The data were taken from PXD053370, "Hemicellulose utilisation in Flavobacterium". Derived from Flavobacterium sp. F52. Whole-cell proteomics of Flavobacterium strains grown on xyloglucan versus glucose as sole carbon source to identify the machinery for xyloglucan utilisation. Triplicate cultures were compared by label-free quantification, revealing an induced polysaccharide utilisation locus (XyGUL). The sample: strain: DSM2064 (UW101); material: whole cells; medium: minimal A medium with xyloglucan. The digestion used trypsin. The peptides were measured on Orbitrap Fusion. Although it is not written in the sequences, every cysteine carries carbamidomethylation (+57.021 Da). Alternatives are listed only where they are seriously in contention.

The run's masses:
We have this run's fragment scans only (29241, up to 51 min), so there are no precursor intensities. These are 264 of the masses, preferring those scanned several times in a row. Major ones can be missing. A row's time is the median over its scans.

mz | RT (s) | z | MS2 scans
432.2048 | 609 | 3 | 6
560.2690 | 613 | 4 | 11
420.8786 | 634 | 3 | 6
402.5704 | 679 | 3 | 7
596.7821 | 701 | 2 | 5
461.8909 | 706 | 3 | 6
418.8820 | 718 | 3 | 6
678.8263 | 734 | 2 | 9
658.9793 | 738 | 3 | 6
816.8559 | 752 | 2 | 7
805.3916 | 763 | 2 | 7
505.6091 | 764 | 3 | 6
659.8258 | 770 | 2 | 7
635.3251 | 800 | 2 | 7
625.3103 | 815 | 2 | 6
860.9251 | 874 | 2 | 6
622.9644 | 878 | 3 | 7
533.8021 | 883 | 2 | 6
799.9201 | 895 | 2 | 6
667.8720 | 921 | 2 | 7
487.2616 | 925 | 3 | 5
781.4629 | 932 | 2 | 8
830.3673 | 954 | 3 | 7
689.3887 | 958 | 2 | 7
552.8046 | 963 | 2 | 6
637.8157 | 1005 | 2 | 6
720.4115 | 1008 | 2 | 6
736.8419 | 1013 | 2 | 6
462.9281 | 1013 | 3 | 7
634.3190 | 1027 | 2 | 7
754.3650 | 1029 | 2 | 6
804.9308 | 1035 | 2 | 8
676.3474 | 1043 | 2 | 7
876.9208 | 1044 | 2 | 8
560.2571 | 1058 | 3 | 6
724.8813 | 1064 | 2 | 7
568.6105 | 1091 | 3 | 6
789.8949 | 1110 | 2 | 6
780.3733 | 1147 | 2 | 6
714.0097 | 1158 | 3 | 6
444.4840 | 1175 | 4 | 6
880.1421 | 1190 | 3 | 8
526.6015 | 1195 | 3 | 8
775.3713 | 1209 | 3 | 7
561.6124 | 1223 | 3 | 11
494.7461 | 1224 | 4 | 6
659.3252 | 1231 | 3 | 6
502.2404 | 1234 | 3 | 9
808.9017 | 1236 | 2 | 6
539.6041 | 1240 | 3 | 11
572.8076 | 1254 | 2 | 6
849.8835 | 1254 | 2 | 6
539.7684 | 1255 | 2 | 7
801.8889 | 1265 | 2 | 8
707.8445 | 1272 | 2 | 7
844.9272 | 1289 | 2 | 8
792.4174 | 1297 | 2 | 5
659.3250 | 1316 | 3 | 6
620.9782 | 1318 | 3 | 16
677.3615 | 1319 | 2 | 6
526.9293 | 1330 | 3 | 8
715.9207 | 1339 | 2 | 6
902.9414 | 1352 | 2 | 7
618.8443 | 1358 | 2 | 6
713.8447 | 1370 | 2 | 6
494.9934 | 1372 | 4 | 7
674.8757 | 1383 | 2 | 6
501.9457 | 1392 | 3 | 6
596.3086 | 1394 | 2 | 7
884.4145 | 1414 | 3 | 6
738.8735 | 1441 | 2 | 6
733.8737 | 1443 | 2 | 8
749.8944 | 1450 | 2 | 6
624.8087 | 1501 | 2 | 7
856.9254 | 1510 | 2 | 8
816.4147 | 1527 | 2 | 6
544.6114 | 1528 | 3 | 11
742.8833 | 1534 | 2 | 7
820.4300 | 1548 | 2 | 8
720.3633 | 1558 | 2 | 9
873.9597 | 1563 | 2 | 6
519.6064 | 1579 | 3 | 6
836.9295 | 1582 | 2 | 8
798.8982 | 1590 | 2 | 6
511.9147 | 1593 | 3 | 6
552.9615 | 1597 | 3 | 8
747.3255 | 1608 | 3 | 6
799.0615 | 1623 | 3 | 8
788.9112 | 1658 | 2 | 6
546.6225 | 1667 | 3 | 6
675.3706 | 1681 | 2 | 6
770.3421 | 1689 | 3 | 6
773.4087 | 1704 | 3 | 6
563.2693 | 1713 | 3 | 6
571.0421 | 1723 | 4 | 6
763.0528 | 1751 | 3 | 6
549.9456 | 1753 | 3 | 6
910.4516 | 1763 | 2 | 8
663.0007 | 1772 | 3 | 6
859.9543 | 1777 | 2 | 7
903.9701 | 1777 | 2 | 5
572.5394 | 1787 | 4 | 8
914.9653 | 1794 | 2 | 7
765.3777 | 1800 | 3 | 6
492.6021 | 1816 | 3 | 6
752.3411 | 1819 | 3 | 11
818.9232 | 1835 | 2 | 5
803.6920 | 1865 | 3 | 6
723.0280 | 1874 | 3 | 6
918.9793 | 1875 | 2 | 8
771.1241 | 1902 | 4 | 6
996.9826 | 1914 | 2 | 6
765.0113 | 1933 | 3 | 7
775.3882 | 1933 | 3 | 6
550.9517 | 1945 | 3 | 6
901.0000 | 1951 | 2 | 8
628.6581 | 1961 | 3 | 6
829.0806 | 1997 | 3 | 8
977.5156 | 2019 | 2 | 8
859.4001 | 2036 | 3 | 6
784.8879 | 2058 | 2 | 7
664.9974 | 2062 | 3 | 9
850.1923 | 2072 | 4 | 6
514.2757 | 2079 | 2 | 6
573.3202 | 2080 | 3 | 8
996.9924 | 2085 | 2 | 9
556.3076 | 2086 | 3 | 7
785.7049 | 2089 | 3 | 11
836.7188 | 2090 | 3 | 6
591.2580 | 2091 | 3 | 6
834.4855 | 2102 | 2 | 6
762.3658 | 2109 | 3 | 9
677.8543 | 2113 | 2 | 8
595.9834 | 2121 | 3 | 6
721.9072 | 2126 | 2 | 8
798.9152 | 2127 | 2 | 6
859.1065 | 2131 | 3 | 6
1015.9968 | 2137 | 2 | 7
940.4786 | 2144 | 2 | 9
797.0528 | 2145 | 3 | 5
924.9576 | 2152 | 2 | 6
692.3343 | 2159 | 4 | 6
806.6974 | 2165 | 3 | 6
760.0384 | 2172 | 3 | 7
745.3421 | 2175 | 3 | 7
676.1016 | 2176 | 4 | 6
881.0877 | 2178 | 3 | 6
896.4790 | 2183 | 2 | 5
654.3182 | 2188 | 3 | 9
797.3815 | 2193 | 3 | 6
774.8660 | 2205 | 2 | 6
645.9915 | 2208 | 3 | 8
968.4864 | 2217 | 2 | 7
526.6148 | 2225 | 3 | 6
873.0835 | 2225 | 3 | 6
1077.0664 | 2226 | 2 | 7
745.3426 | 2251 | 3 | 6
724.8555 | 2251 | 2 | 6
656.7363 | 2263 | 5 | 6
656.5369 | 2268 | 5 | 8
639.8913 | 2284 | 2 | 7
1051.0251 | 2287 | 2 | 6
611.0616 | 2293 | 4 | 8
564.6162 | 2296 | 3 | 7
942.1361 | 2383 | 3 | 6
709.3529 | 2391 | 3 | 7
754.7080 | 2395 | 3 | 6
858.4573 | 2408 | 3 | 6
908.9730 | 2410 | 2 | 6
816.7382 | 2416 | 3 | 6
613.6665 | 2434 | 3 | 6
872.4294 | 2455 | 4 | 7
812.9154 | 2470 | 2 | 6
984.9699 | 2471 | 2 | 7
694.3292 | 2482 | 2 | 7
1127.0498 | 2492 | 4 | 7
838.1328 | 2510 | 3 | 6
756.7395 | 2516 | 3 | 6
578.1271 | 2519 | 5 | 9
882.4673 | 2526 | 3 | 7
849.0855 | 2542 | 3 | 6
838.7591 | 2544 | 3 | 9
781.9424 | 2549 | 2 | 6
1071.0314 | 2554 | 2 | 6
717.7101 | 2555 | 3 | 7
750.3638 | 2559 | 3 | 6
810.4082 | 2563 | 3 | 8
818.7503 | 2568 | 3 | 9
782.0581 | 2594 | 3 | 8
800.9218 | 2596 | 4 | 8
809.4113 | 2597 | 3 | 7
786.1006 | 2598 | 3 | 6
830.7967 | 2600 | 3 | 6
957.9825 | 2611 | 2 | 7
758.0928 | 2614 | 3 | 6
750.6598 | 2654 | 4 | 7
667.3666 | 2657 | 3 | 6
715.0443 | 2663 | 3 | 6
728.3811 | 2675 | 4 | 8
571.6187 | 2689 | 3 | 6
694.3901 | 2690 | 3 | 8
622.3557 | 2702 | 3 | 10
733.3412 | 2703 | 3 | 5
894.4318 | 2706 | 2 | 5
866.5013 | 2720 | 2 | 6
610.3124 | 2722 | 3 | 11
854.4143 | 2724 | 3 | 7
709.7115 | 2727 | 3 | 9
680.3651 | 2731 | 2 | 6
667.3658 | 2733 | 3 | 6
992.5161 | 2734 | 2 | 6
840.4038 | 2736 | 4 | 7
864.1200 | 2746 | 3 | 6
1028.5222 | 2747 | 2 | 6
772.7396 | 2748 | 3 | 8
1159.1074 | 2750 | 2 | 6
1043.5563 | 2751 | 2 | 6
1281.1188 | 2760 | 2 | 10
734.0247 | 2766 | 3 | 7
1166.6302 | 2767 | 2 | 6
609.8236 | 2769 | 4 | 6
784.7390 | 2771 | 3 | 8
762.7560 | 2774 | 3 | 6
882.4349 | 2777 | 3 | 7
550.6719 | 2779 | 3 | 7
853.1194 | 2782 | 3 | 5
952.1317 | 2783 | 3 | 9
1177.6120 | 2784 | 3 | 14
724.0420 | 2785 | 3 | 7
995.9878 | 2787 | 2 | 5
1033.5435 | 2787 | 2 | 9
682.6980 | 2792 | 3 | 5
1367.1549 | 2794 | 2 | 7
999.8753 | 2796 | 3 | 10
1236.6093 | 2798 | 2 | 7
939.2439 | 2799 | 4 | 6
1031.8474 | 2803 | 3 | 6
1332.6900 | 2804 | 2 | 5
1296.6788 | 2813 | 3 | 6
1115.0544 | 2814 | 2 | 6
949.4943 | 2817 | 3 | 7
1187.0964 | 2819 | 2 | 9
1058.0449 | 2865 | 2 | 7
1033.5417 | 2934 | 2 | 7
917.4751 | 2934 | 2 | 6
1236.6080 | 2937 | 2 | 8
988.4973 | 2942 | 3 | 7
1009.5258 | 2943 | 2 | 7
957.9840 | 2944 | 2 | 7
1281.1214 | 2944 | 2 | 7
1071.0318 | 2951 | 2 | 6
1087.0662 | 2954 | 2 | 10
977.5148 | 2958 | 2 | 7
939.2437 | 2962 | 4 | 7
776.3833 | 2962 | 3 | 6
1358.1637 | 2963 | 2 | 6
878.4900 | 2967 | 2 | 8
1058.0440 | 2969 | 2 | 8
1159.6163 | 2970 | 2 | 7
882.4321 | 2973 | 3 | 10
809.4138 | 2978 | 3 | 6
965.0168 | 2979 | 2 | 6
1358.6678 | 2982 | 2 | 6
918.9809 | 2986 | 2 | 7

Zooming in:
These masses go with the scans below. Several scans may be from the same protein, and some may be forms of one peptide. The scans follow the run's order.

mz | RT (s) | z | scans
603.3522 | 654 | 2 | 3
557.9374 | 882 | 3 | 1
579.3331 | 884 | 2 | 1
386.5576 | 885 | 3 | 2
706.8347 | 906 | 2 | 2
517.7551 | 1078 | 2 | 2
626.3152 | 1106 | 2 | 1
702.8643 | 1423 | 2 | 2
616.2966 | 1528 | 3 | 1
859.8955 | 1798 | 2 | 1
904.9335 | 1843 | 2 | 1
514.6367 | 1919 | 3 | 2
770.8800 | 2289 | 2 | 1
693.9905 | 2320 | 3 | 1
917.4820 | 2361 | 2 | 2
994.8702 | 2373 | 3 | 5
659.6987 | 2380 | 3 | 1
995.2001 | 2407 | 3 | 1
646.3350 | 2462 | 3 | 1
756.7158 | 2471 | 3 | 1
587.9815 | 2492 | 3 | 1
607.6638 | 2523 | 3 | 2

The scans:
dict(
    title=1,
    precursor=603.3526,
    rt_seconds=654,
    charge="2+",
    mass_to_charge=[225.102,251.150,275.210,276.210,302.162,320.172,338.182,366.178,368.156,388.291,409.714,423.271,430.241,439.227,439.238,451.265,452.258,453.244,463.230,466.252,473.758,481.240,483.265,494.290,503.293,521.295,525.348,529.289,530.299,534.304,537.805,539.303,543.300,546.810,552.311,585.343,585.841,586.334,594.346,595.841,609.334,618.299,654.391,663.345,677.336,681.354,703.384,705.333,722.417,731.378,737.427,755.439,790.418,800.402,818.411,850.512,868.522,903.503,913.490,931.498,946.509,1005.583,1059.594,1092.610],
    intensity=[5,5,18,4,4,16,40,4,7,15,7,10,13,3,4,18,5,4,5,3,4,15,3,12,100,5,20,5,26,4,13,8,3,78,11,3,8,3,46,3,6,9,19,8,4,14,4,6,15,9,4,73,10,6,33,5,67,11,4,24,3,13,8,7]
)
Marked peaks:
| m/z | ion |
|---|---|
| 275.21 | y2 |
| 388.29 | y3 |
| 525.35 | y4 |
| 654.39 | y5 |
| 755.44 | y6 |
| 868.52 | y7 |
| 1005.58 | y8 |
| 503.29 | y8^2 |
| 1092.61 | y9 |
| 546.81 | y9^2 |
| 338.18 | b3 |
| 451.27 | b4 |
| 552.31 | b5 |
| 681.35 | b6 |
| 818.41 | b7 |
| 409.71 | b7^2 |
| 931.50 | b8 |
| 466.25 | b8^2 |
| 1059.59 | b9 |
| 530.30 | b9^2 |
| 737.43 | y6-H2O |
| 850.51 | y7-H2O |
| 494.29 | y8-H2O^2 |
| 537.81 | y9-H2O^2 |
| 320.17 | b3-H2O |
| 534.30 | b5-H2O |
| 663.35 | b6-H2O |
| 800.40 | b7-H2O |
| 913.49 | b8-H2O |
| 521.30 | b9-H2O^2 |
| 423.27 | a4 |
| 790.42 | a7 |
| 903.50 | a8 |
| 594.35 | precursor-H2O^2 |
| 251.15 | int. HL |
| 368.16 | int. TEH |
| 439.23 | int. SHLT |
| 481.24 | int. HLTE |
Likeliest peptide: ISHLTEHLKK (confidence 99%)

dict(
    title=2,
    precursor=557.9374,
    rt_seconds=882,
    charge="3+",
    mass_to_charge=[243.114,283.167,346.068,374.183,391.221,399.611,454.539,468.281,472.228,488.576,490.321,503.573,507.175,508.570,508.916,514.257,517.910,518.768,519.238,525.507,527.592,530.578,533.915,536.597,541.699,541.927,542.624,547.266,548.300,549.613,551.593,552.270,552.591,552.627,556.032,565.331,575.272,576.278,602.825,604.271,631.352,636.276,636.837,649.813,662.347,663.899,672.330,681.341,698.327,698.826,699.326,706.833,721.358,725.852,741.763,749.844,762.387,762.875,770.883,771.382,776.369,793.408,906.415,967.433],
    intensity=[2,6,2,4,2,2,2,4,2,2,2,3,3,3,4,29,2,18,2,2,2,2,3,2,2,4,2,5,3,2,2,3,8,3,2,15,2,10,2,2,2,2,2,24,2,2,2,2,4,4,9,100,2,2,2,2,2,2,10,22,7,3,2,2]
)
Marked peaks:
| m/z | ion |
|---|---|
| 468.28 | y3 |
| 565.33 | y4 |
| 283.17 | y4^2 |
| 518.77 | y8^2 |
| 576.28 | y9^2 |
| 649.81 | y10^2 |
| 706.83 | y11^2 |
| 770.88 | y12^2 |
| 514.26 | y12^3 |
| 374.18 | b3 |
| 636.28 | b5 |
| 548.30 | y4-NH3 |
| 662.35 | y5-H2O |
| 906.42 | y7-NH3 |
| 698.33 | y11-NH3^2 |
| 243.11 | b2-NH3 |
| 552.27 | precursor-NH3^3 |
| 391.22 | int. PHR |
| 698.83 | y11-NH3^2 iso1 |
Likeliest peptide: MKNFDINEDPHRR (confidence 99%)

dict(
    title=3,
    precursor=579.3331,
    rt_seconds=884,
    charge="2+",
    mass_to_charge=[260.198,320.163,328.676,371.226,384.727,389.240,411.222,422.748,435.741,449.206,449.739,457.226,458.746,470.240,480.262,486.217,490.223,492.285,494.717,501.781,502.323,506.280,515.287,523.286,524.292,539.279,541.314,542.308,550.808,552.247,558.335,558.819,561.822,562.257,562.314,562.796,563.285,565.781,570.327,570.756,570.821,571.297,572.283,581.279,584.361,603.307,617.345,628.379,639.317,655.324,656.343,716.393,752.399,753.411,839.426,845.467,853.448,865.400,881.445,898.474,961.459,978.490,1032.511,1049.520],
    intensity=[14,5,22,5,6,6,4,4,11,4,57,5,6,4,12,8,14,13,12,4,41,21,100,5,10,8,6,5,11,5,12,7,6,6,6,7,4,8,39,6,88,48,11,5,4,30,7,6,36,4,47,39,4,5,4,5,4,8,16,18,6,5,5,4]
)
Marked peaks:
| m/z | ion |
|---|---|
| 260.20 | y2 |
| 389.24 | y3 |
| 502.32 | y4 |
| 617.35 | y5 |
| 845.47 | y7 |
| 541.31 | b4 |
| 656.34 | b5 |
| 328.68 | b5^2 |
| 898.47 | b7 |
| 449.74 | b7^2 |
| 506.28 | b8^2 |
| 371.23 | y3-H2O |
| 492.29 | y8-H2O^2 |
| 524.29 | b4-NH3 |
| 639.32 | b5-NH3 |
| 320.16 | b5-NH3^2 |
| 752.40 | b6-NH3 |
| 881.45 | b7-NH3 |
| 570.33 | precursor-H2O^2 |
| 570.82 | precursor-NH3^2 |
| 457.23 | int. VEDI |
Likeliest peptide: RRVEDIELK (confidence 99%)

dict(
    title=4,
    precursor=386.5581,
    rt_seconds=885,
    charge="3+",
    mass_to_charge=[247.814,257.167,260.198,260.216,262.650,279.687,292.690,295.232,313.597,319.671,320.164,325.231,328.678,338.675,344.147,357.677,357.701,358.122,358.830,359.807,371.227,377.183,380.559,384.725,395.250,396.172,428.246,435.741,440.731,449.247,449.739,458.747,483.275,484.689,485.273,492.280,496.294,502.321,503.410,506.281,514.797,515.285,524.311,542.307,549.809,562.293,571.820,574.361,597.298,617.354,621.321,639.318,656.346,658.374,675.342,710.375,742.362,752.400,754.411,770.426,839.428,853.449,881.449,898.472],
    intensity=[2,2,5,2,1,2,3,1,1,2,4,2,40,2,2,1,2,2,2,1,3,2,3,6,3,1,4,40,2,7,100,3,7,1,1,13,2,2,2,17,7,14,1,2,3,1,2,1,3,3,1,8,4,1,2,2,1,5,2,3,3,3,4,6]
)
The same neutral mass as scan 3, in a different charge state and at about the same time. Shared peaks include scan 3's b5, b5^2, b7, b7^2, b8^2, y2, y4 and y5.
Marked peaks:
| m/z | ion |
|---|---|
| 260.20 | y2 |
| 502.32 | y4 |
| 617.35 | y5 |
| 656.35 | b5 |
| 328.68 | b5^2 |
| 898.47 | b7 |
| 449.74 | b7^2 |
| 506.28 | b8^2 |
| 371.23 | y3-H2O |
| 492.28 | y8-H2O^2 |
| 395.25 | b3-NH3 |
| 262.65 | b4-NH3^2 |
| 639.32 | b5-NH3 |
| 319.67 | b5-H2O^2 |
| 320.16 | b5-NH3^2 |
| 752.40 | b6-NH3 |
| 881.45 | b7-NH3 |
| 440.73 | b7-H2O^2 |
| 380.56 | precursor-H2O^3 |
| 344.15 | int. VED |
Likeliest peptide: RRVEDIELK (confidence 98%)

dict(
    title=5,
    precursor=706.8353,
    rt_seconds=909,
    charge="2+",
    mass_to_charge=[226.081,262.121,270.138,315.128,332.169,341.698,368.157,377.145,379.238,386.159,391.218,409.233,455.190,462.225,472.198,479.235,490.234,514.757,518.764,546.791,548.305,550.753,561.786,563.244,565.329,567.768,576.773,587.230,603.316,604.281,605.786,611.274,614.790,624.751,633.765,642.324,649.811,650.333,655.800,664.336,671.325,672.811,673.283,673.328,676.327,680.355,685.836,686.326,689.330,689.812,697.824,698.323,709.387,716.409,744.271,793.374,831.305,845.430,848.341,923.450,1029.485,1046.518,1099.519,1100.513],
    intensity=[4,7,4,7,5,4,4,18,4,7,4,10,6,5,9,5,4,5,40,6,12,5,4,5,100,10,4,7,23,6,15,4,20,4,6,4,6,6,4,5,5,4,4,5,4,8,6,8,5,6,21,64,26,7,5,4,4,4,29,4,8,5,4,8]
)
Compared with scan 2, the neutral mass is about 259.13 Da lighter. Recurring here: scan 2's y4, y8^2 and y10^2. Shifted by that mass: scan 2's b5 to 377.15 (b3 here).
Marked peaks:
| m/z | ion |
|---|---|
| 565.33 | y4 |
| 680.36 | y5 |
| 923.45 | y7 |
| 462.23 | y7^2 |
| 518.76 | y8^2 |
| 649.81 | y10^2 |
| 262.12 | b2 |
| 377.15 | b3 |
| 490.23 | b4 |
| 604.28 | b5 |
| 848.34 | b7 |
| 548.31 | y4-NH3 |
| 332.17 | y5-NH3^2 |
| 567.77 | y9-NH3^2 |
| 831.31 | b7-NH3 |
| 611.27 | b10-NH3^2 |
| 697.82 | precursor-H2O^2 |
| 698.32 | precursor-NH3^2 |
| 391.22 | int. PHR |
Likeliest peptide: NFDINEDPHRR (confidence 99%)

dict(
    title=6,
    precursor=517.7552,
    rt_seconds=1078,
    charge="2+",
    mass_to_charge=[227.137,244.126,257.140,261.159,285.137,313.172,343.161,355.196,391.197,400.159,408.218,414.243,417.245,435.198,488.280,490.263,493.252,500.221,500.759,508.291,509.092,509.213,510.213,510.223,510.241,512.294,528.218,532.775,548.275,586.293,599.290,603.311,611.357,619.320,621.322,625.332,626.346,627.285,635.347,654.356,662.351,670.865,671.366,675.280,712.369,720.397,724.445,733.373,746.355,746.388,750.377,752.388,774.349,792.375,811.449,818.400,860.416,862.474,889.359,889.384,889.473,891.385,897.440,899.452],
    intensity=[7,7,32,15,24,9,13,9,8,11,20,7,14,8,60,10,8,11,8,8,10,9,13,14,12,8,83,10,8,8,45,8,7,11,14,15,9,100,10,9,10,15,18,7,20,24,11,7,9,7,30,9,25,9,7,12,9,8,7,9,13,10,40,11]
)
Marked peaks:
| m/z | ion |
|---|---|
| 261.16 | y2 |
| 408.22 | y3 |
| 635.35 | y6 |
| 750.38 | y7 |
| 897.44 | y8 |
| 285.14 | b2 |
| 400.16 | b3 |
| 528.22 | b5 |
| 627.29 | b6 |
| 774.35 | b7 |
| 244.13 | y2-NH3 |
| 391.20 | y3-NH3 |
| 490.26 | y4-NH3 |
| 510.21 | b5-H2O |
| 257.14 | a2 |
| 500.22 | a5 |
| 599.29 | a6 |
| 746.36 | a7 |
| 343.16 | int. DGAV |
Likeliest peptide: HFDGAVFNK (confidence 99%)

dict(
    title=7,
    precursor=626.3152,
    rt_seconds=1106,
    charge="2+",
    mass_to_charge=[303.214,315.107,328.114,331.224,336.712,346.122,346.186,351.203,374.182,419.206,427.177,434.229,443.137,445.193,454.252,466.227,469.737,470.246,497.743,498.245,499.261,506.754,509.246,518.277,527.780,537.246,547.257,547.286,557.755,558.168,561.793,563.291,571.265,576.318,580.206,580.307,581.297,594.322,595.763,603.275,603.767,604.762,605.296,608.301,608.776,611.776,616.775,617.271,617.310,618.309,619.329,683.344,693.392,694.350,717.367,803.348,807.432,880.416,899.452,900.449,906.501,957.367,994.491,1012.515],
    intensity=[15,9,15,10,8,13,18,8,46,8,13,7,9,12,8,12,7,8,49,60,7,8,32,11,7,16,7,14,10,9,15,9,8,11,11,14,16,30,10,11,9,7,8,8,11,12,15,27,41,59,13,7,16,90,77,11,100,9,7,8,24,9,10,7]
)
Marked peaks:
| m/z | ion |
|---|---|
| 303.21 | y2 |
| 547.29 | y4 |
| 694.35 | y5 |
| 807.43 | y6 |
| 906.50 | y7 |
| 518.28 | y8^2 |
| 561.79 | y9^2 |
| 346.12 | b3 |
| 445.19 | b4 |
| 328.11 | b3-H2O |
| 427.18 | b4-H2O |
| 617.31 | precursor-H2O^2 |
Likeliest peptide: ESEVIFEDKR (confidence 99%)

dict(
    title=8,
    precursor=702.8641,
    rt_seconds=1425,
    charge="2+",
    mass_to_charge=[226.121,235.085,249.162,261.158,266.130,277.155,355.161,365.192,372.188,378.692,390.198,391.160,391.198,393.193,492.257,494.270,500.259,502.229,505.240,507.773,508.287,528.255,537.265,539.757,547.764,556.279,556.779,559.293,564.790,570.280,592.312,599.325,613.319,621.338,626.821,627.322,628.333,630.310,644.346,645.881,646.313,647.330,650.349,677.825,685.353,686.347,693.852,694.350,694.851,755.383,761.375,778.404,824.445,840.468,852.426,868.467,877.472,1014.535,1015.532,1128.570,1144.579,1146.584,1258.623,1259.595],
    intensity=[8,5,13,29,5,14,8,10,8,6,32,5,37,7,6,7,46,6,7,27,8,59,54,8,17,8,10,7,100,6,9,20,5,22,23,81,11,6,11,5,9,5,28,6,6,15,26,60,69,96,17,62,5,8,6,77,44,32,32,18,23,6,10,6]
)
Marked peaks:
| m/z | ion |
|---|---|
| 261.16 | y2 |
| 390.20 | y3 |
| 537.27 | y4 |
| 650.35 | y5 |
| 778.40 | y6 |
| 877.47 | y7 |
| 1014.54 | y8 |
| 507.77 | y8^2 |
| 1128.57 | y9 |
| 564.79 | y9^2 |
| 621.34 | y10^2 |
| 277.16 | b2 |
| 391.20 | b3 |
| 528.26 | b4 |
| 627.32 | b5 |
| 755.38 | b6 |
| 868.47 | b7 |
| 1015.53 | b8 |
| 1144.58 | b9 |
| 1258.62 | b10 |
| 372.19 | y3-H2O |
| 761.38 | y6-NH3 |
| 556.28 | y9-NH3^2 |
| 249.16 | a2 |
| 500.26 | a4 |
| 599.33 | a5 |
| 840.47 | a7 |
| 693.85 | precursor-H2O^2 |
| 694.35 | precursor-NH3^2 |
| 365.19 | int. INH |
| 391.16 | int. FEN |
| 556.78 | y9-NH3^2 iso1 |
| 694.85 | precursor-NH3^2 iso1 |
Likeliest peptide: YINHVQIFENK (confidence 99%)

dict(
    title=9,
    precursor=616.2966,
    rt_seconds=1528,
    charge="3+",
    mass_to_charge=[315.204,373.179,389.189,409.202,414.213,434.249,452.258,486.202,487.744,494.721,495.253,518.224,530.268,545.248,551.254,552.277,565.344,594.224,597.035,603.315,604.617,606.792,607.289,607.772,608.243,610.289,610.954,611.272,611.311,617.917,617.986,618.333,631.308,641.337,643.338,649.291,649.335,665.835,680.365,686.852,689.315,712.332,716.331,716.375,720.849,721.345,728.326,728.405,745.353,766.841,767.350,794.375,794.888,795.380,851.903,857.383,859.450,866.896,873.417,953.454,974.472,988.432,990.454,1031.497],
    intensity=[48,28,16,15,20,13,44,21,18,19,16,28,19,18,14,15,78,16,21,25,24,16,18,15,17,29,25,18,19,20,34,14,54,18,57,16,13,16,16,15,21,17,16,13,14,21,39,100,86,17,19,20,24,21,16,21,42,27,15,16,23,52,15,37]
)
Marked peaks:
| m/z | ion |
|---|---|
| 315.20 | y3 |
| 452.26 | y4 |
| 565.34 | y5 |
| 728.41 | y6 |
| 859.45 | y7 |
| 974.47 | y8 |
| 487.74 | y8^2 |
| 1031.50 | y9 |
| 795.38 | y14^2 |
| 389.19 | b3 |
| 518.22 | b4 |
| 631.31 | b5 |
| 745.35 | b6 |
| 373.18 | b6^2 |
| 873.42 | b8 |
| 988.43 | b9 |
| 494.72 | b9^2 |
| 766.84 | b13^2 |
| 434.25 | y4-H2O |
| 720.85 | y13-H2O^2 |
| 721.35 | y13-NH3^2 |
| 728.33 | b6-NH3 |
| 486.20 | b9-NH3^2 |
| 689.32 | b12-H2O^2 |
| 603.32 | a5 |
| 610.29 | precursor-H2O^3 |
| 414.21 | int. YLH |
| 545.25 | int. MYLH |
Likeliest peptide: KEMELNAGDMYLHPAK (confidence 99%)

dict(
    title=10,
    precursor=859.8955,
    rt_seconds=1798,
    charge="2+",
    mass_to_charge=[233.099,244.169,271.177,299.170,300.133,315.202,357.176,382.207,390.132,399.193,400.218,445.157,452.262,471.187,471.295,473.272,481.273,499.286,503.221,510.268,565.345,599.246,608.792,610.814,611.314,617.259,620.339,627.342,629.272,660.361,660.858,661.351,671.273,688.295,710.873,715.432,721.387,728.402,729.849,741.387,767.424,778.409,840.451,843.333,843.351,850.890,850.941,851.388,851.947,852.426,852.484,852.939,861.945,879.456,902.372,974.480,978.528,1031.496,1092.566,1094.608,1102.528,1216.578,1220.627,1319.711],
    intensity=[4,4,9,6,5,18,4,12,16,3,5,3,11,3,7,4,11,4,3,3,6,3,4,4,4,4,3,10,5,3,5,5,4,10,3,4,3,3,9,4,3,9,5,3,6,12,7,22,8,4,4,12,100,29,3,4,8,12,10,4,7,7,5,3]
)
Against scan 9, this peptide measures about 128.09 Da lighter. Shared peaks include that scan's y3, y4, y5, y6, y8 and y9. Moved by the same mass: scan 9's b4 to 390.13 (b3 here), b5 to 503.22 (b4 here), b6 to 617.26 (b5 here).
Marked peaks:
| m/z | ion |
|---|---|
| 315.20 | y3 |
| 452.26 | y4 |
| 565.35 | y5 |
| 728.40 | y6 |
| 974.48 | y8 |
| 1031.50 | y9 |
| 1102.53 | y10 |
| 1216.58 | y11 |
| 608.79 | y11^2 |
| 729.85 | y13^2 |
| 390.13 | b3 |
| 503.22 | b4 |
| 617.26 | b5 |
| 688.30 | b6 |
| 599.25 | b5-H2O |
| 671.27 | b6-NH3 |
| 850.89 | precursor-H2O^2 |
| 851.39 | precursor-NH3^2 |
| 357.18 | int. ELN |
Likeliest peptide: EMELNAGDMYLHPAK (confidence 99%)
Probable second peptide in the scan: AAGVTVQNVTGTFGTAPK, charge 2, m/z 859.95; its peaks: b4 299.17, b5 400.22, y5 473.27, b6 499.29, y6 620.34, b7 627.34, y7 721.39, b8 741.39, y8 778.41, b9 840.45, y9 879.46, y10 978.53, y11 1092.57, y12 1220.63

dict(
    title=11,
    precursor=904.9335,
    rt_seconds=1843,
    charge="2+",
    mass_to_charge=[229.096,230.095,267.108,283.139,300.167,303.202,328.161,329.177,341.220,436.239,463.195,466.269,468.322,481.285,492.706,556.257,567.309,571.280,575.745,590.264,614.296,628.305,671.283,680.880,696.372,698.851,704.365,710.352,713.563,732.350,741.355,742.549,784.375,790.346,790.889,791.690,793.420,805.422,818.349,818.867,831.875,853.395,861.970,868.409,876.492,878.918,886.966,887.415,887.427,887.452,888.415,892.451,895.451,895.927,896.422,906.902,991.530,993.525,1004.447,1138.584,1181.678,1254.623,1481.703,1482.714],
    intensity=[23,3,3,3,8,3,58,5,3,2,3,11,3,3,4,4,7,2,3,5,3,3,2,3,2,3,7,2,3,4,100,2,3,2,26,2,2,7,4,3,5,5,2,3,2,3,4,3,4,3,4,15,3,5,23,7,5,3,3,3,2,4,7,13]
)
Marked peaks:
| m/z | ion |
|---|---|
| 303.20 | y3 |
| 466.27 | y4 |
| 567.31 | y5 |
| 704.37 | y6 |
| 805.42 | y7 |
| 892.45 | y8 |
| 991.53 | y9 |
| 1138.58 | y10 |
| 1481.70 | y13 |
| 741.36 | y13^2 |
| 790.89 | y14^2 |
| 229.10 | b2 |
| 328.16 | b3 |
| 556.26 | b5 |
| 671.28 | b6 |
| 818.35 | b7 |
| 1004.45 | b9 |
| 831.88 | b15^2 |
| 732.35 | y13-H2O^2 |
| 300.17 | a3 |
| 895.93 | precursor-H2O^2 |
| 896.42 | precursor-NH3^2 |
| 590.26 | int. PMDFV |
Likeliest peptide: NNVPMDFVSTHTYGVK (confidence 99%)

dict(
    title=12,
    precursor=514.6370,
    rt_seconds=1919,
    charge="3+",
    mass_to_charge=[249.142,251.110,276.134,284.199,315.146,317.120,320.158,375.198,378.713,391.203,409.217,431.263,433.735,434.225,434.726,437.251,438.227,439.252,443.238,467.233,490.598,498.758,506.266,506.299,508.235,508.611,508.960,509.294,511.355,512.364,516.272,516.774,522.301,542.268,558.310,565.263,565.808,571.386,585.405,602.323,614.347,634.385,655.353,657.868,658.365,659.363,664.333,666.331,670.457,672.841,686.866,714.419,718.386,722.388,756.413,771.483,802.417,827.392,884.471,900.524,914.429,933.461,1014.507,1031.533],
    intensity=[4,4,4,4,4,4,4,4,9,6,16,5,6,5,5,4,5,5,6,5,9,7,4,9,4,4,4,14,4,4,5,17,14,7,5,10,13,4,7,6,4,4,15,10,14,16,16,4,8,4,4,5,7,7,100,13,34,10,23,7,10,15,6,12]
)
Marked peaks:
| m/z | ion |
|---|---|
| 409.22 | y3 |
| 522.30 | y4 |
| 659.36 | y5 |
| 756.41 | y6 |
| 378.71 | y6^2 |
| 884.47 | y7 |
| 1031.53 | y8 |
| 516.27 | y8^2 |
| 565.81 | y9^2 |
| 657.87 | y11^2 |
| 511.36 | b5 |
| 391.20 | y3-H2O |
| 433.74 | y7-H2O^2 |
| 434.23 | y7-NH3^2 |
| 1014.51 | y8-NH3 |
| 508.96 | precursor-NH3^3 |
| 276.13 | int. FQ |
| 284.20 | int. VLA |
| 431.26 | int. LAVF |
| 434.73 | y7-NH3^2 iso1 |
| 658.37 | y11^2 iso1 |
Likeliest peptide: KVLAVFQPHLFSR (confidence 99%)

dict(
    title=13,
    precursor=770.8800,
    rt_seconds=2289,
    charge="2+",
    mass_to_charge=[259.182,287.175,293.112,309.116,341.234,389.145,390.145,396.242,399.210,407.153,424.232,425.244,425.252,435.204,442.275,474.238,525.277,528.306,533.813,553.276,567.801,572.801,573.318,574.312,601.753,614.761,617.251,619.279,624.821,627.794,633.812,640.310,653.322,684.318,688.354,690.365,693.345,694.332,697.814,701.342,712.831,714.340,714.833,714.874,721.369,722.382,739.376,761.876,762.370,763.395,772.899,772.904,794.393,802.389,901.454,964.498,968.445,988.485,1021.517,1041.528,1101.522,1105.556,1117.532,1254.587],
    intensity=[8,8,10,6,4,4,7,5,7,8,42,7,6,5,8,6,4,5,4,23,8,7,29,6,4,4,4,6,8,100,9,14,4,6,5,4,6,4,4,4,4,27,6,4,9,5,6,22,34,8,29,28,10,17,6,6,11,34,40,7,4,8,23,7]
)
Marked peaks:
| m/z | ion |
|---|---|
| 399.21 | y3 |
| 693.35 | y5 |
| 794.39 | y6 |
| 964.50 | y8 |
| 1021.52 | y9 |
| 567.80 | y10^2 |
| 624.82 | y11^2 |
| 293.11 | b2 |
| 407.15 | b3 |
| 640.31 | b11^2 |
| 474.24 | y8-NH3^2 |
| 389.15 | b3-H2O |
| 617.25 | b6-NH3 |
| 761.88 | precursor-H2O^2 |
| 762.37 | precursor-NH3^2 |
Likeliest peptide: EYNIGGLTFFHSR (confidence 99%)

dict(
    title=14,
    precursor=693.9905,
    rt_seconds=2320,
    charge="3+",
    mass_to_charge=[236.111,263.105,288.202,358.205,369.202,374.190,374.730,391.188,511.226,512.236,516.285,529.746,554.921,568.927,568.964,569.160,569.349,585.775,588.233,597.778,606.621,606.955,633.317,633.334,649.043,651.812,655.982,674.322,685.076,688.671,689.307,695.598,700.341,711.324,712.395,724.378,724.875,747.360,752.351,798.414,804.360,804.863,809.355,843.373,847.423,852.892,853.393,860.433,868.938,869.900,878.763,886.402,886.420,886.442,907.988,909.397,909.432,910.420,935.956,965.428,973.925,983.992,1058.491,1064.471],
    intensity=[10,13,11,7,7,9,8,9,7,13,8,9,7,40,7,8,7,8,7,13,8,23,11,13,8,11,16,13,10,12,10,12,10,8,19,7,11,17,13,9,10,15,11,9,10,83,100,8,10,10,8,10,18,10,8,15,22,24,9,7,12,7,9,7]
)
Marked peaks:
| m/z | ion |
|---|---|
| 288.20 | y2 |
| 633.32 | y5 |
| 747.36 | y6 |
| 374.19 | y6^2 |
| 910.42 | y7 |
| 597.78 | y9^2 |
| 804.36 | y12^2 |
| 852.89 | y13^2 |
| 568.93 | y13^3 |
| 909.43 | y14^2 |
| 606.62 | y14^3 |
| 263.11 | b2 |
| 886.40 | b7 |
| 512.24 | b8^2 |
| 585.78 | b9^2 |
| 511.23 | int. PHFE |
| 804.86 | y12^2 iso1 |
| 853.39 | y13^2 iso1 |
Likeliest peptide: DFLPHFEHFYNSEELR (confidence 99%)

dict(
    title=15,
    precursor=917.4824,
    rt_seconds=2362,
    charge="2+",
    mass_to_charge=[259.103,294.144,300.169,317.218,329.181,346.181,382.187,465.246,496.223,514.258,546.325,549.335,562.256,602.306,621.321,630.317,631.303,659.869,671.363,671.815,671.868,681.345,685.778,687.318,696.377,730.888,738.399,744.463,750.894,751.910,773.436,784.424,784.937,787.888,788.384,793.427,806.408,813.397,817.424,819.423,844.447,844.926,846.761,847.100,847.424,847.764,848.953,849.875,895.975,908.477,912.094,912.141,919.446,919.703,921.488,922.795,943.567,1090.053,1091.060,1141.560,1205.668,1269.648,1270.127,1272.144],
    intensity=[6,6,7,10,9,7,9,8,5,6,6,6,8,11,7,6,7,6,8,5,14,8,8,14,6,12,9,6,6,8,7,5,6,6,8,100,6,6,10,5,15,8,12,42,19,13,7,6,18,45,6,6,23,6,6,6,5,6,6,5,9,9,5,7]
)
Marked peaks:
| m/z | ion |
|---|---|
| 317.22 | y3 |
| 546.33 | y5 |
| 943.57 | y9 |
| 671.36 | y13^2 |
| 793.43 | y15^2 |
| 346.18 | b3 |
| 687.32 | b6 |
| 787.89 | b15^2 |
| 844.45 | b16^2 |
| 784.42 | y15-H2O^2 |
| 908.48 | precursor-H2O^2 |
| 329.18 | int. LNT |
| 382.19 | int. PFH |
| 788.38 | b15^2 iso1 |
Likeliest peptide: FTPFHGGFGLLNTQGIK (confidence 99%)

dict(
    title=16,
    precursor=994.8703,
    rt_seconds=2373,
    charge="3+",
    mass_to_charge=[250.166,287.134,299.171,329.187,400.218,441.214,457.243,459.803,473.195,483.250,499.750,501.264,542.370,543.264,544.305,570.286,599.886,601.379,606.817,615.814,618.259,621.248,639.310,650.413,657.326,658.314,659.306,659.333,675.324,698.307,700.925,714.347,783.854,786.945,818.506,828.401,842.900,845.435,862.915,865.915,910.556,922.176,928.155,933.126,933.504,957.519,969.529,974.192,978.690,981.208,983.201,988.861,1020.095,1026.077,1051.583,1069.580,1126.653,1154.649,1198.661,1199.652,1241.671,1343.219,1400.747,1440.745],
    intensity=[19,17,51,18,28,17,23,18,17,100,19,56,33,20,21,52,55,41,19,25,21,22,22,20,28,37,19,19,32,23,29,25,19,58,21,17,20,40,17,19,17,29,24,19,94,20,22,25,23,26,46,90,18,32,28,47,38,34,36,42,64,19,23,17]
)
Marked peaks:
| m/z | ion |
|---|---|
| 542.37 | y5 |
| 818.51 | y7 |
| 599.89 | y11^2 |
| 650.41 | y12^2 |
| 700.93 | y13^2 |
| 786.95 | y15^2 |
| 1026.08 | y19^2 |
| 1069.58 | y20^2 |
| 1154.65 | y22^2 |
| 1241.67 | y24^2 |
| 299.17 | b3 |
| 400.22 | b4 |
| 501.26 | b5 |
| 675.32 | b7 |
| 845.44 | b9 |
| 483.25 | b5-H2O |
| 570.29 | b6-H2O |
| 657.33 | b7-H2O |
| 658.31 | b7-NH3 |
| 714.35 | b8-H2O |
| 828.40 | b9-NH3 |
| 988.86 | precursor-H2O^3 |
| 287.13 | int. ANT |
Likeliest peptide: LANTTSSGISTITYGDTTPALVYIAPVKK (confidence 90%)

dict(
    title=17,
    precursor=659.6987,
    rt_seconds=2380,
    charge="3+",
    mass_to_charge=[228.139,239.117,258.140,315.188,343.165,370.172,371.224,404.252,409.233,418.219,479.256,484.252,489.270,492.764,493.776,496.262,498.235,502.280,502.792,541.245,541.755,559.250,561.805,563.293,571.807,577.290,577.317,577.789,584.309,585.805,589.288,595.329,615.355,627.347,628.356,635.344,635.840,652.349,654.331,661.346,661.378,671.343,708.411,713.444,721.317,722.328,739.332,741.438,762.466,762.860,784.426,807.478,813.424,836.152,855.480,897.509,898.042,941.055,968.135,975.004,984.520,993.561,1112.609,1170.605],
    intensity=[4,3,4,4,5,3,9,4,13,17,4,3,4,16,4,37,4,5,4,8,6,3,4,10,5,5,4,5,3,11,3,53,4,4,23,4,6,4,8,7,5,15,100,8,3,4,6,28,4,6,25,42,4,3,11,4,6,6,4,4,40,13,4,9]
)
Marked peaks:
| m/z | ion |
|---|---|
| 409.23 | y3 |
| 496.26 | y4 |
| 595.33 | y5 |
| 708.41 | y6 |
| 807.48 | y7 |
| 993.56 | y8 |
| 561.81 | y9^2 |
| 418.22 | b3 |
| 258.14 | b4^2 |
| 628.36 | b5 |
| 741.44 | b6 |
| 371.22 | b6^2 |
| 855.48 | b7 |
| 984.52 | b8 |
| 492.76 | b8^2 |
| 1170.61 | b9 |
| 585.81 | b9^2 |
| 635.34 | b10^2 |
| 577.32 | y5-H2O |
| 484.25 | b8-NH3^2 |
| 577.29 | b9-NH3^2 |
| 713.44 | a6 |
| 577.79 | b9-NH3^2 iso1 |
Likeliest peptide: RFNPLINEWVLVSPHR (confidence 99%)

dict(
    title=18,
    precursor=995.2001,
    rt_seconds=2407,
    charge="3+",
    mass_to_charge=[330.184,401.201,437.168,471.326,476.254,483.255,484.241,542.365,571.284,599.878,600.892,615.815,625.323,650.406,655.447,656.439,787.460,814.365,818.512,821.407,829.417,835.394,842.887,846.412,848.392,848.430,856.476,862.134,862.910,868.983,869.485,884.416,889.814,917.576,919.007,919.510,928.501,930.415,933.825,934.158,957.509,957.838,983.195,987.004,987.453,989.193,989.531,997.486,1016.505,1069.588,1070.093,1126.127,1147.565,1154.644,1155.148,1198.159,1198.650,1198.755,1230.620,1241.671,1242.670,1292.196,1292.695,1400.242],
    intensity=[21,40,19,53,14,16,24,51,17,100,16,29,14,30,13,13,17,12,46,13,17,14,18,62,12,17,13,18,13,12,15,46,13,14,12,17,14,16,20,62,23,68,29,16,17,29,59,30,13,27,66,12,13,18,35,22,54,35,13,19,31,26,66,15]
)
Relative to scan 16, this peptide measures about 0.99 Da heavier. Shared peaks include that scan's y5, y7, y11^2, y12^2, y20^2, y22^2 and y24^2. Moved by the same mass: scan 16's b4 to 401.20, b9 to 846.41.
Marked peaks:
| m/z | ion |
|---|---|
| 471.33 | y4 |
| 542.37 | y5 |
| 655.45 | y6 |
| 818.51 | y7 |
| 917.58 | y8 |
| 1198.76 | y11 |
| 599.88 | y11^2 |
| 650.41 | y12^2 |
| 919.01 | y17^2 |
| 1069.59 | y20^2 |
| 1126.13 | y21^2 |
| 1154.64 | y22^2 |
| 1198.16 | y23^2 |
| 1241.67 | y24^2 |
| 1292.20 | y25^2 |
| 1400.24 | y27^2 |
| 933.83 | y27^3 |
| 957.51 | y28^3 |
| 401.20 | b4 |
| 846.41 | b9 |
| 1147.57 | b12 |
| 484.24 | b5-H2O |
| 1230.62 | b13-H2O |
| 989.19 | precursor-H2O^3 |
| 989.53 | precursor-NH3^3 |
| 437.17 | int. TYGD |
| 919.51 | y17^2 iso1 |
| 934.16 | y27^3 iso1 |
| 957.84 | y28^3 iso1 |
| 1070.09 | y20^2 iso1 |
| 1155.15 | y22^2 iso1 |
| 1292.70 | y25^2 iso1 |
Likeliest peptide: LAN[Deamidated]TTSSGISTITYGDTTPALVYIAPVKK (confidence 90%)

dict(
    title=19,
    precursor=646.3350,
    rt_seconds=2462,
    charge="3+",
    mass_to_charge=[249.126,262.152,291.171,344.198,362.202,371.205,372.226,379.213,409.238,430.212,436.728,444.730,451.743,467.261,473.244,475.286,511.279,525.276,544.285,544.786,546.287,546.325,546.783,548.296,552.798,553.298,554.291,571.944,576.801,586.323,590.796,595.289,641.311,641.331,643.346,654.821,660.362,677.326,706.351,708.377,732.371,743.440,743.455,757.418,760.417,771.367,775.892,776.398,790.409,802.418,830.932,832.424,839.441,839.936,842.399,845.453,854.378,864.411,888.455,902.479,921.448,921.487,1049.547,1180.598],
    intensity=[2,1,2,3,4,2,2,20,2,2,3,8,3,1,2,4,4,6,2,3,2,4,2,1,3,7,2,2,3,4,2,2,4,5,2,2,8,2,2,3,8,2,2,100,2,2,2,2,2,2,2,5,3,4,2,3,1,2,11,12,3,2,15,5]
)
Marked peaks:
| m/z | ion |
|---|---|
| 291.17 | y3 |
| 362.20 | y4 |
| 475.29 | y5 |
| 546.33 | y6 |
| 660.36 | y7 |
| 757.42 | y8 |
| 379.21 | y8^2 |
| 888.46 | y9 |
| 444.73 | y9^2 |
| 546.78 | y11^2 |
| 839.44 | y16^2 |
| 732.37 | b6 |
| 845.45 | b7 |
| 902.48 | b8 |
| 451.74 | b8^2 |
| 1049.55 | b9 |
| 525.28 | b9^2 |
| 1180.60 | b10 |
| 590.80 | b10^2 |
| 344.20 | y4-H2O |
| 643.35 | y7-NH3 |
| 708.38 | y14-H2O^2 |
| 830.93 | y16-NH3^2 |
| 467.26 | int. PNALA |
| 554.29 | int. PNALAS |
| 586.32 | int. PFVEL |
| 839.94 | y16^2 iso1 |
Likeliest peptide: MKPFVELGFMPNALASGK (confidence 99%)

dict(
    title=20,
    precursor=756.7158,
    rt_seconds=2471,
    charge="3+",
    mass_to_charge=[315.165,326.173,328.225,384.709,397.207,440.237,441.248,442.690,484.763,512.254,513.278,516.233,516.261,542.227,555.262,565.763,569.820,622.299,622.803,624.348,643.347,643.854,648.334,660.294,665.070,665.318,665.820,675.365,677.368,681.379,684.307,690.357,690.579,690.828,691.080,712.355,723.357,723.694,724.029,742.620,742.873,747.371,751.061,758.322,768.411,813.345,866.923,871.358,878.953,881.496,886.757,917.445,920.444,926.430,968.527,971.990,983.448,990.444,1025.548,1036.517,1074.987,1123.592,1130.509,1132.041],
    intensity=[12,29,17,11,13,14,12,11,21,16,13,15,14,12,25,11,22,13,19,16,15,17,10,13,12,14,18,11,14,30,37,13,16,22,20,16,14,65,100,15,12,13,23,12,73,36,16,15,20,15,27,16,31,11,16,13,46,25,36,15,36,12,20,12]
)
Marked peaks:
| m/z | ion |
|---|---|
| 681.38 | y6 |
| 768.41 | y7 |
| 384.71 | y7^2 |
| 881.50 | y8 |
| 441.25 | y8^2 |
| 968.53 | y9 |
| 484.76 | y9^2 |
| 1025.55 | y10 |
| 513.28 | y10^2 |
| 569.82 | y11^2 |
| 643.35 | y12^2 |
| 878.95 | y16^2 |
| 971.99 | y17^2 |
| 648.33 | y17^3 |
| 1036.52 | y18^2 |
| 723.69 | y19^3 |
| 326.17 | b3 |
| 512.25 | b4 |
| 983.45 | b8 |
| 1130.51 | b9 |
| 542.23 | int. PEWE |
| 643.85 | y12^2 iso1 |
| 724.03 | y19^3 iso1 |
Likeliest peptide: VPEWEN[Deamidated]NLFIGSLSGQHIAR (confidence 55%); else VPEWENN[Deamidated]LFIGSLSGQHIAR (confidence 40%)

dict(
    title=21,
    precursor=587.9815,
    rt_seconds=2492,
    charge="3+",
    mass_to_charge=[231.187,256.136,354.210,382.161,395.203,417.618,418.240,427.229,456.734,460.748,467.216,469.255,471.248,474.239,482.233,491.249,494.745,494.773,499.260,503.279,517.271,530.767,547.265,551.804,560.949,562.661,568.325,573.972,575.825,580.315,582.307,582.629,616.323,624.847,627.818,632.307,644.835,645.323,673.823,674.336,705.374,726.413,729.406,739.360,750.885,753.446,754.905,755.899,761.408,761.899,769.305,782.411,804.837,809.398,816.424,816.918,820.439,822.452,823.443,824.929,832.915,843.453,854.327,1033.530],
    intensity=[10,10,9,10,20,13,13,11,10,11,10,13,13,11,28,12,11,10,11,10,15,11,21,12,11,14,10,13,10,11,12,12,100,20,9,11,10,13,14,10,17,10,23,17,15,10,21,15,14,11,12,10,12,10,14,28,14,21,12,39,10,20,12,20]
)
Marked peaks:
| m/z | ion |
|---|---|
| 469.26 | y3 |
| 616.32 | y4 |
| 729.41 | y5 |
| 843.45 | y6 |
| 499.26 | y8^2 |
| 824.93 | y15^2 |
| 482.23 | b5 |
| 822.45 | b9 |
| 1033.53 | b11 |
| 517.27 | b11^2 |
| 816.42 | y15-NH3^2 |
| 582.31 | precursor-NH3^3 |
| 395.20 | int. SGHL |
Likeliest peptide: LSSGHLIGGPNLFFFR (confidence 99%)

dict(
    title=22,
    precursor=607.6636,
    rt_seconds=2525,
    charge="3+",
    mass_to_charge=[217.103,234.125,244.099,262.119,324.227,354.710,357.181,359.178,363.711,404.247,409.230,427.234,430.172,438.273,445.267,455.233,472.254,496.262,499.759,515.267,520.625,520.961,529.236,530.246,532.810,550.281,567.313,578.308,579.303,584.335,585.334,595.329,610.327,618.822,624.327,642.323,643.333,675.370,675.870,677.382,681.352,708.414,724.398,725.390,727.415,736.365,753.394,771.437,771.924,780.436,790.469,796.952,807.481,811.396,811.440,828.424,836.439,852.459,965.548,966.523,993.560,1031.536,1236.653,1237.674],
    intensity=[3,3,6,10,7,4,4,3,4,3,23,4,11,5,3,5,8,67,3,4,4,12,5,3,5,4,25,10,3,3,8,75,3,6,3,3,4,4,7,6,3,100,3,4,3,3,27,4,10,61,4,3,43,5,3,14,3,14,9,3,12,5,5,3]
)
Against scan 17, this peptide measures about 156.11 Da lighter. The peaks in common include scan 17's y3, y4, y5, y6, y7 and y8. Moved by the same mass: scan 17's b3 to 262.12 (b2 here), b5 to 472.25 (b4 here), b6 to 585.33 (b5 here), b8 to 828.42 (b7 here).
Marked peaks:
| m/z | ion |
|---|---|
| 409.23 | y3 |
| 496.26 | y4 |
| 595.33 | y5 |
| 708.41 | y6 |
| 354.71 | y6^2 |
| 807.48 | y7 |
| 404.25 | y7^2 |
| 993.56 | y8 |
| 1236.65 | y10 |
| 618.82 | y10^2 |
| 675.37 | y11^2 |
| 780.44 | y13^2 |
| 520.63 | y13^3 |
| 262.12 | b2 |
| 472.25 | b4 |
| 585.33 | b5 |
| 828.42 | b7 |
| 578.31 | y5-NH3 |
| 771.44 | y13-H2O^2 |
| 771.92 | y13-NH3^2 |
| 455.23 | b4-NH3 |
| 811.40 | b7-NH3 |
| 234.13 | a2 |
| 324.23 | int. PLI |
| 430.17 | int. NEW |
| 438.27 | int. NPLI |
| 529.24 | int. NEWV |
| 567.31 | int. PLINE |
| 753.39 | int. PLINEW |
| 675.87 | y11^2 iso1 |
Likeliest peptide: FNPLINEWVLVSPHR (confidence 99%)

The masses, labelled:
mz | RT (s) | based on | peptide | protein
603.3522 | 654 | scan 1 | ISHLTEHLKK | rpsO
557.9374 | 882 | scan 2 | MKNFDINEDPHRR | galT
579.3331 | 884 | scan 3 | RRVEDIELK | -
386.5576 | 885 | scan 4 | RRVEDIELK | -
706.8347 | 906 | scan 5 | NFDINEDPHRR | galT
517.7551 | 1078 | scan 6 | HFDGAVFNK | -
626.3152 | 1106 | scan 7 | ESEVIFEDKR | -
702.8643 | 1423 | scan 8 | YINHVQIFENK | galT
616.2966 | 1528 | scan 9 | KEMELNAGDMYLHPAK | nbaC
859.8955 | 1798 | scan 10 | EMELNAGDMYLHPAK | nbaC
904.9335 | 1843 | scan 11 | NNVPMDFVSTHTYGVK | Putative beta-xylosidase (A0A444W0N5)
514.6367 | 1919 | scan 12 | KVLAVFQPHLFSR | murC
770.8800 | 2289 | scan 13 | EYNIGGLTFFHSR | -
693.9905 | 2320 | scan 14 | DFLPHFEHFYNSEELR | nbaC
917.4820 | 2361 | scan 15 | FTPFHGGFGLLNTQGIK | Putative beta-xylosidase (A0A444W0N5)
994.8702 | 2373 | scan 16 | LANTTSSGISTITYGDTTPALVYIAPVKK | -
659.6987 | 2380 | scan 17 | RFNPLINEWVLVSPHR | galT
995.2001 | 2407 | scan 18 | LAN[Deamidated]TTSSGISTITYGDTTPALVYIAPVKK | -
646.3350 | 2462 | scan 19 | MKPFVELGFMPNALASGK | Putative beta-xylosidase (A0A444W0N5)
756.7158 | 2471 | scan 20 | VPEWEN[Deamidated]NLFIGSLSGQHIAR (site uncertain) | -
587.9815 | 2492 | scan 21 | LSSGHLIGGPNLFFFR | -
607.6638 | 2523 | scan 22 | FNPLINEWVLVSPHR | galT

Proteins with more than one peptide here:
- Scans 2, 5, 8, 17 and 22: 5 peptides of Galactose-1-phosphate uridylyltransferase (galT, A0AAC9D1A0, Flavobacterium anhuiense). These scans cover residues 1-28 and 147-157 of its 352 residues.
- Scans 9, 10 and 14: 3 peptides of 3-hydroxyanthranilate 3,4-dioxygenase (nbaC, A0A444W2M7, Flavobacterium anhuiense). These scans cover residues 77-92 and 145-160 of its 179 residues.
- Scans 11, 15 and 19: 3 peptides of Putative beta-xylosidase (NU08_1759, A0A444W0N5, Flavobacterium anhuiense). These scans cover residues 116-133, 238-253 and 350-366 of its 523 residues.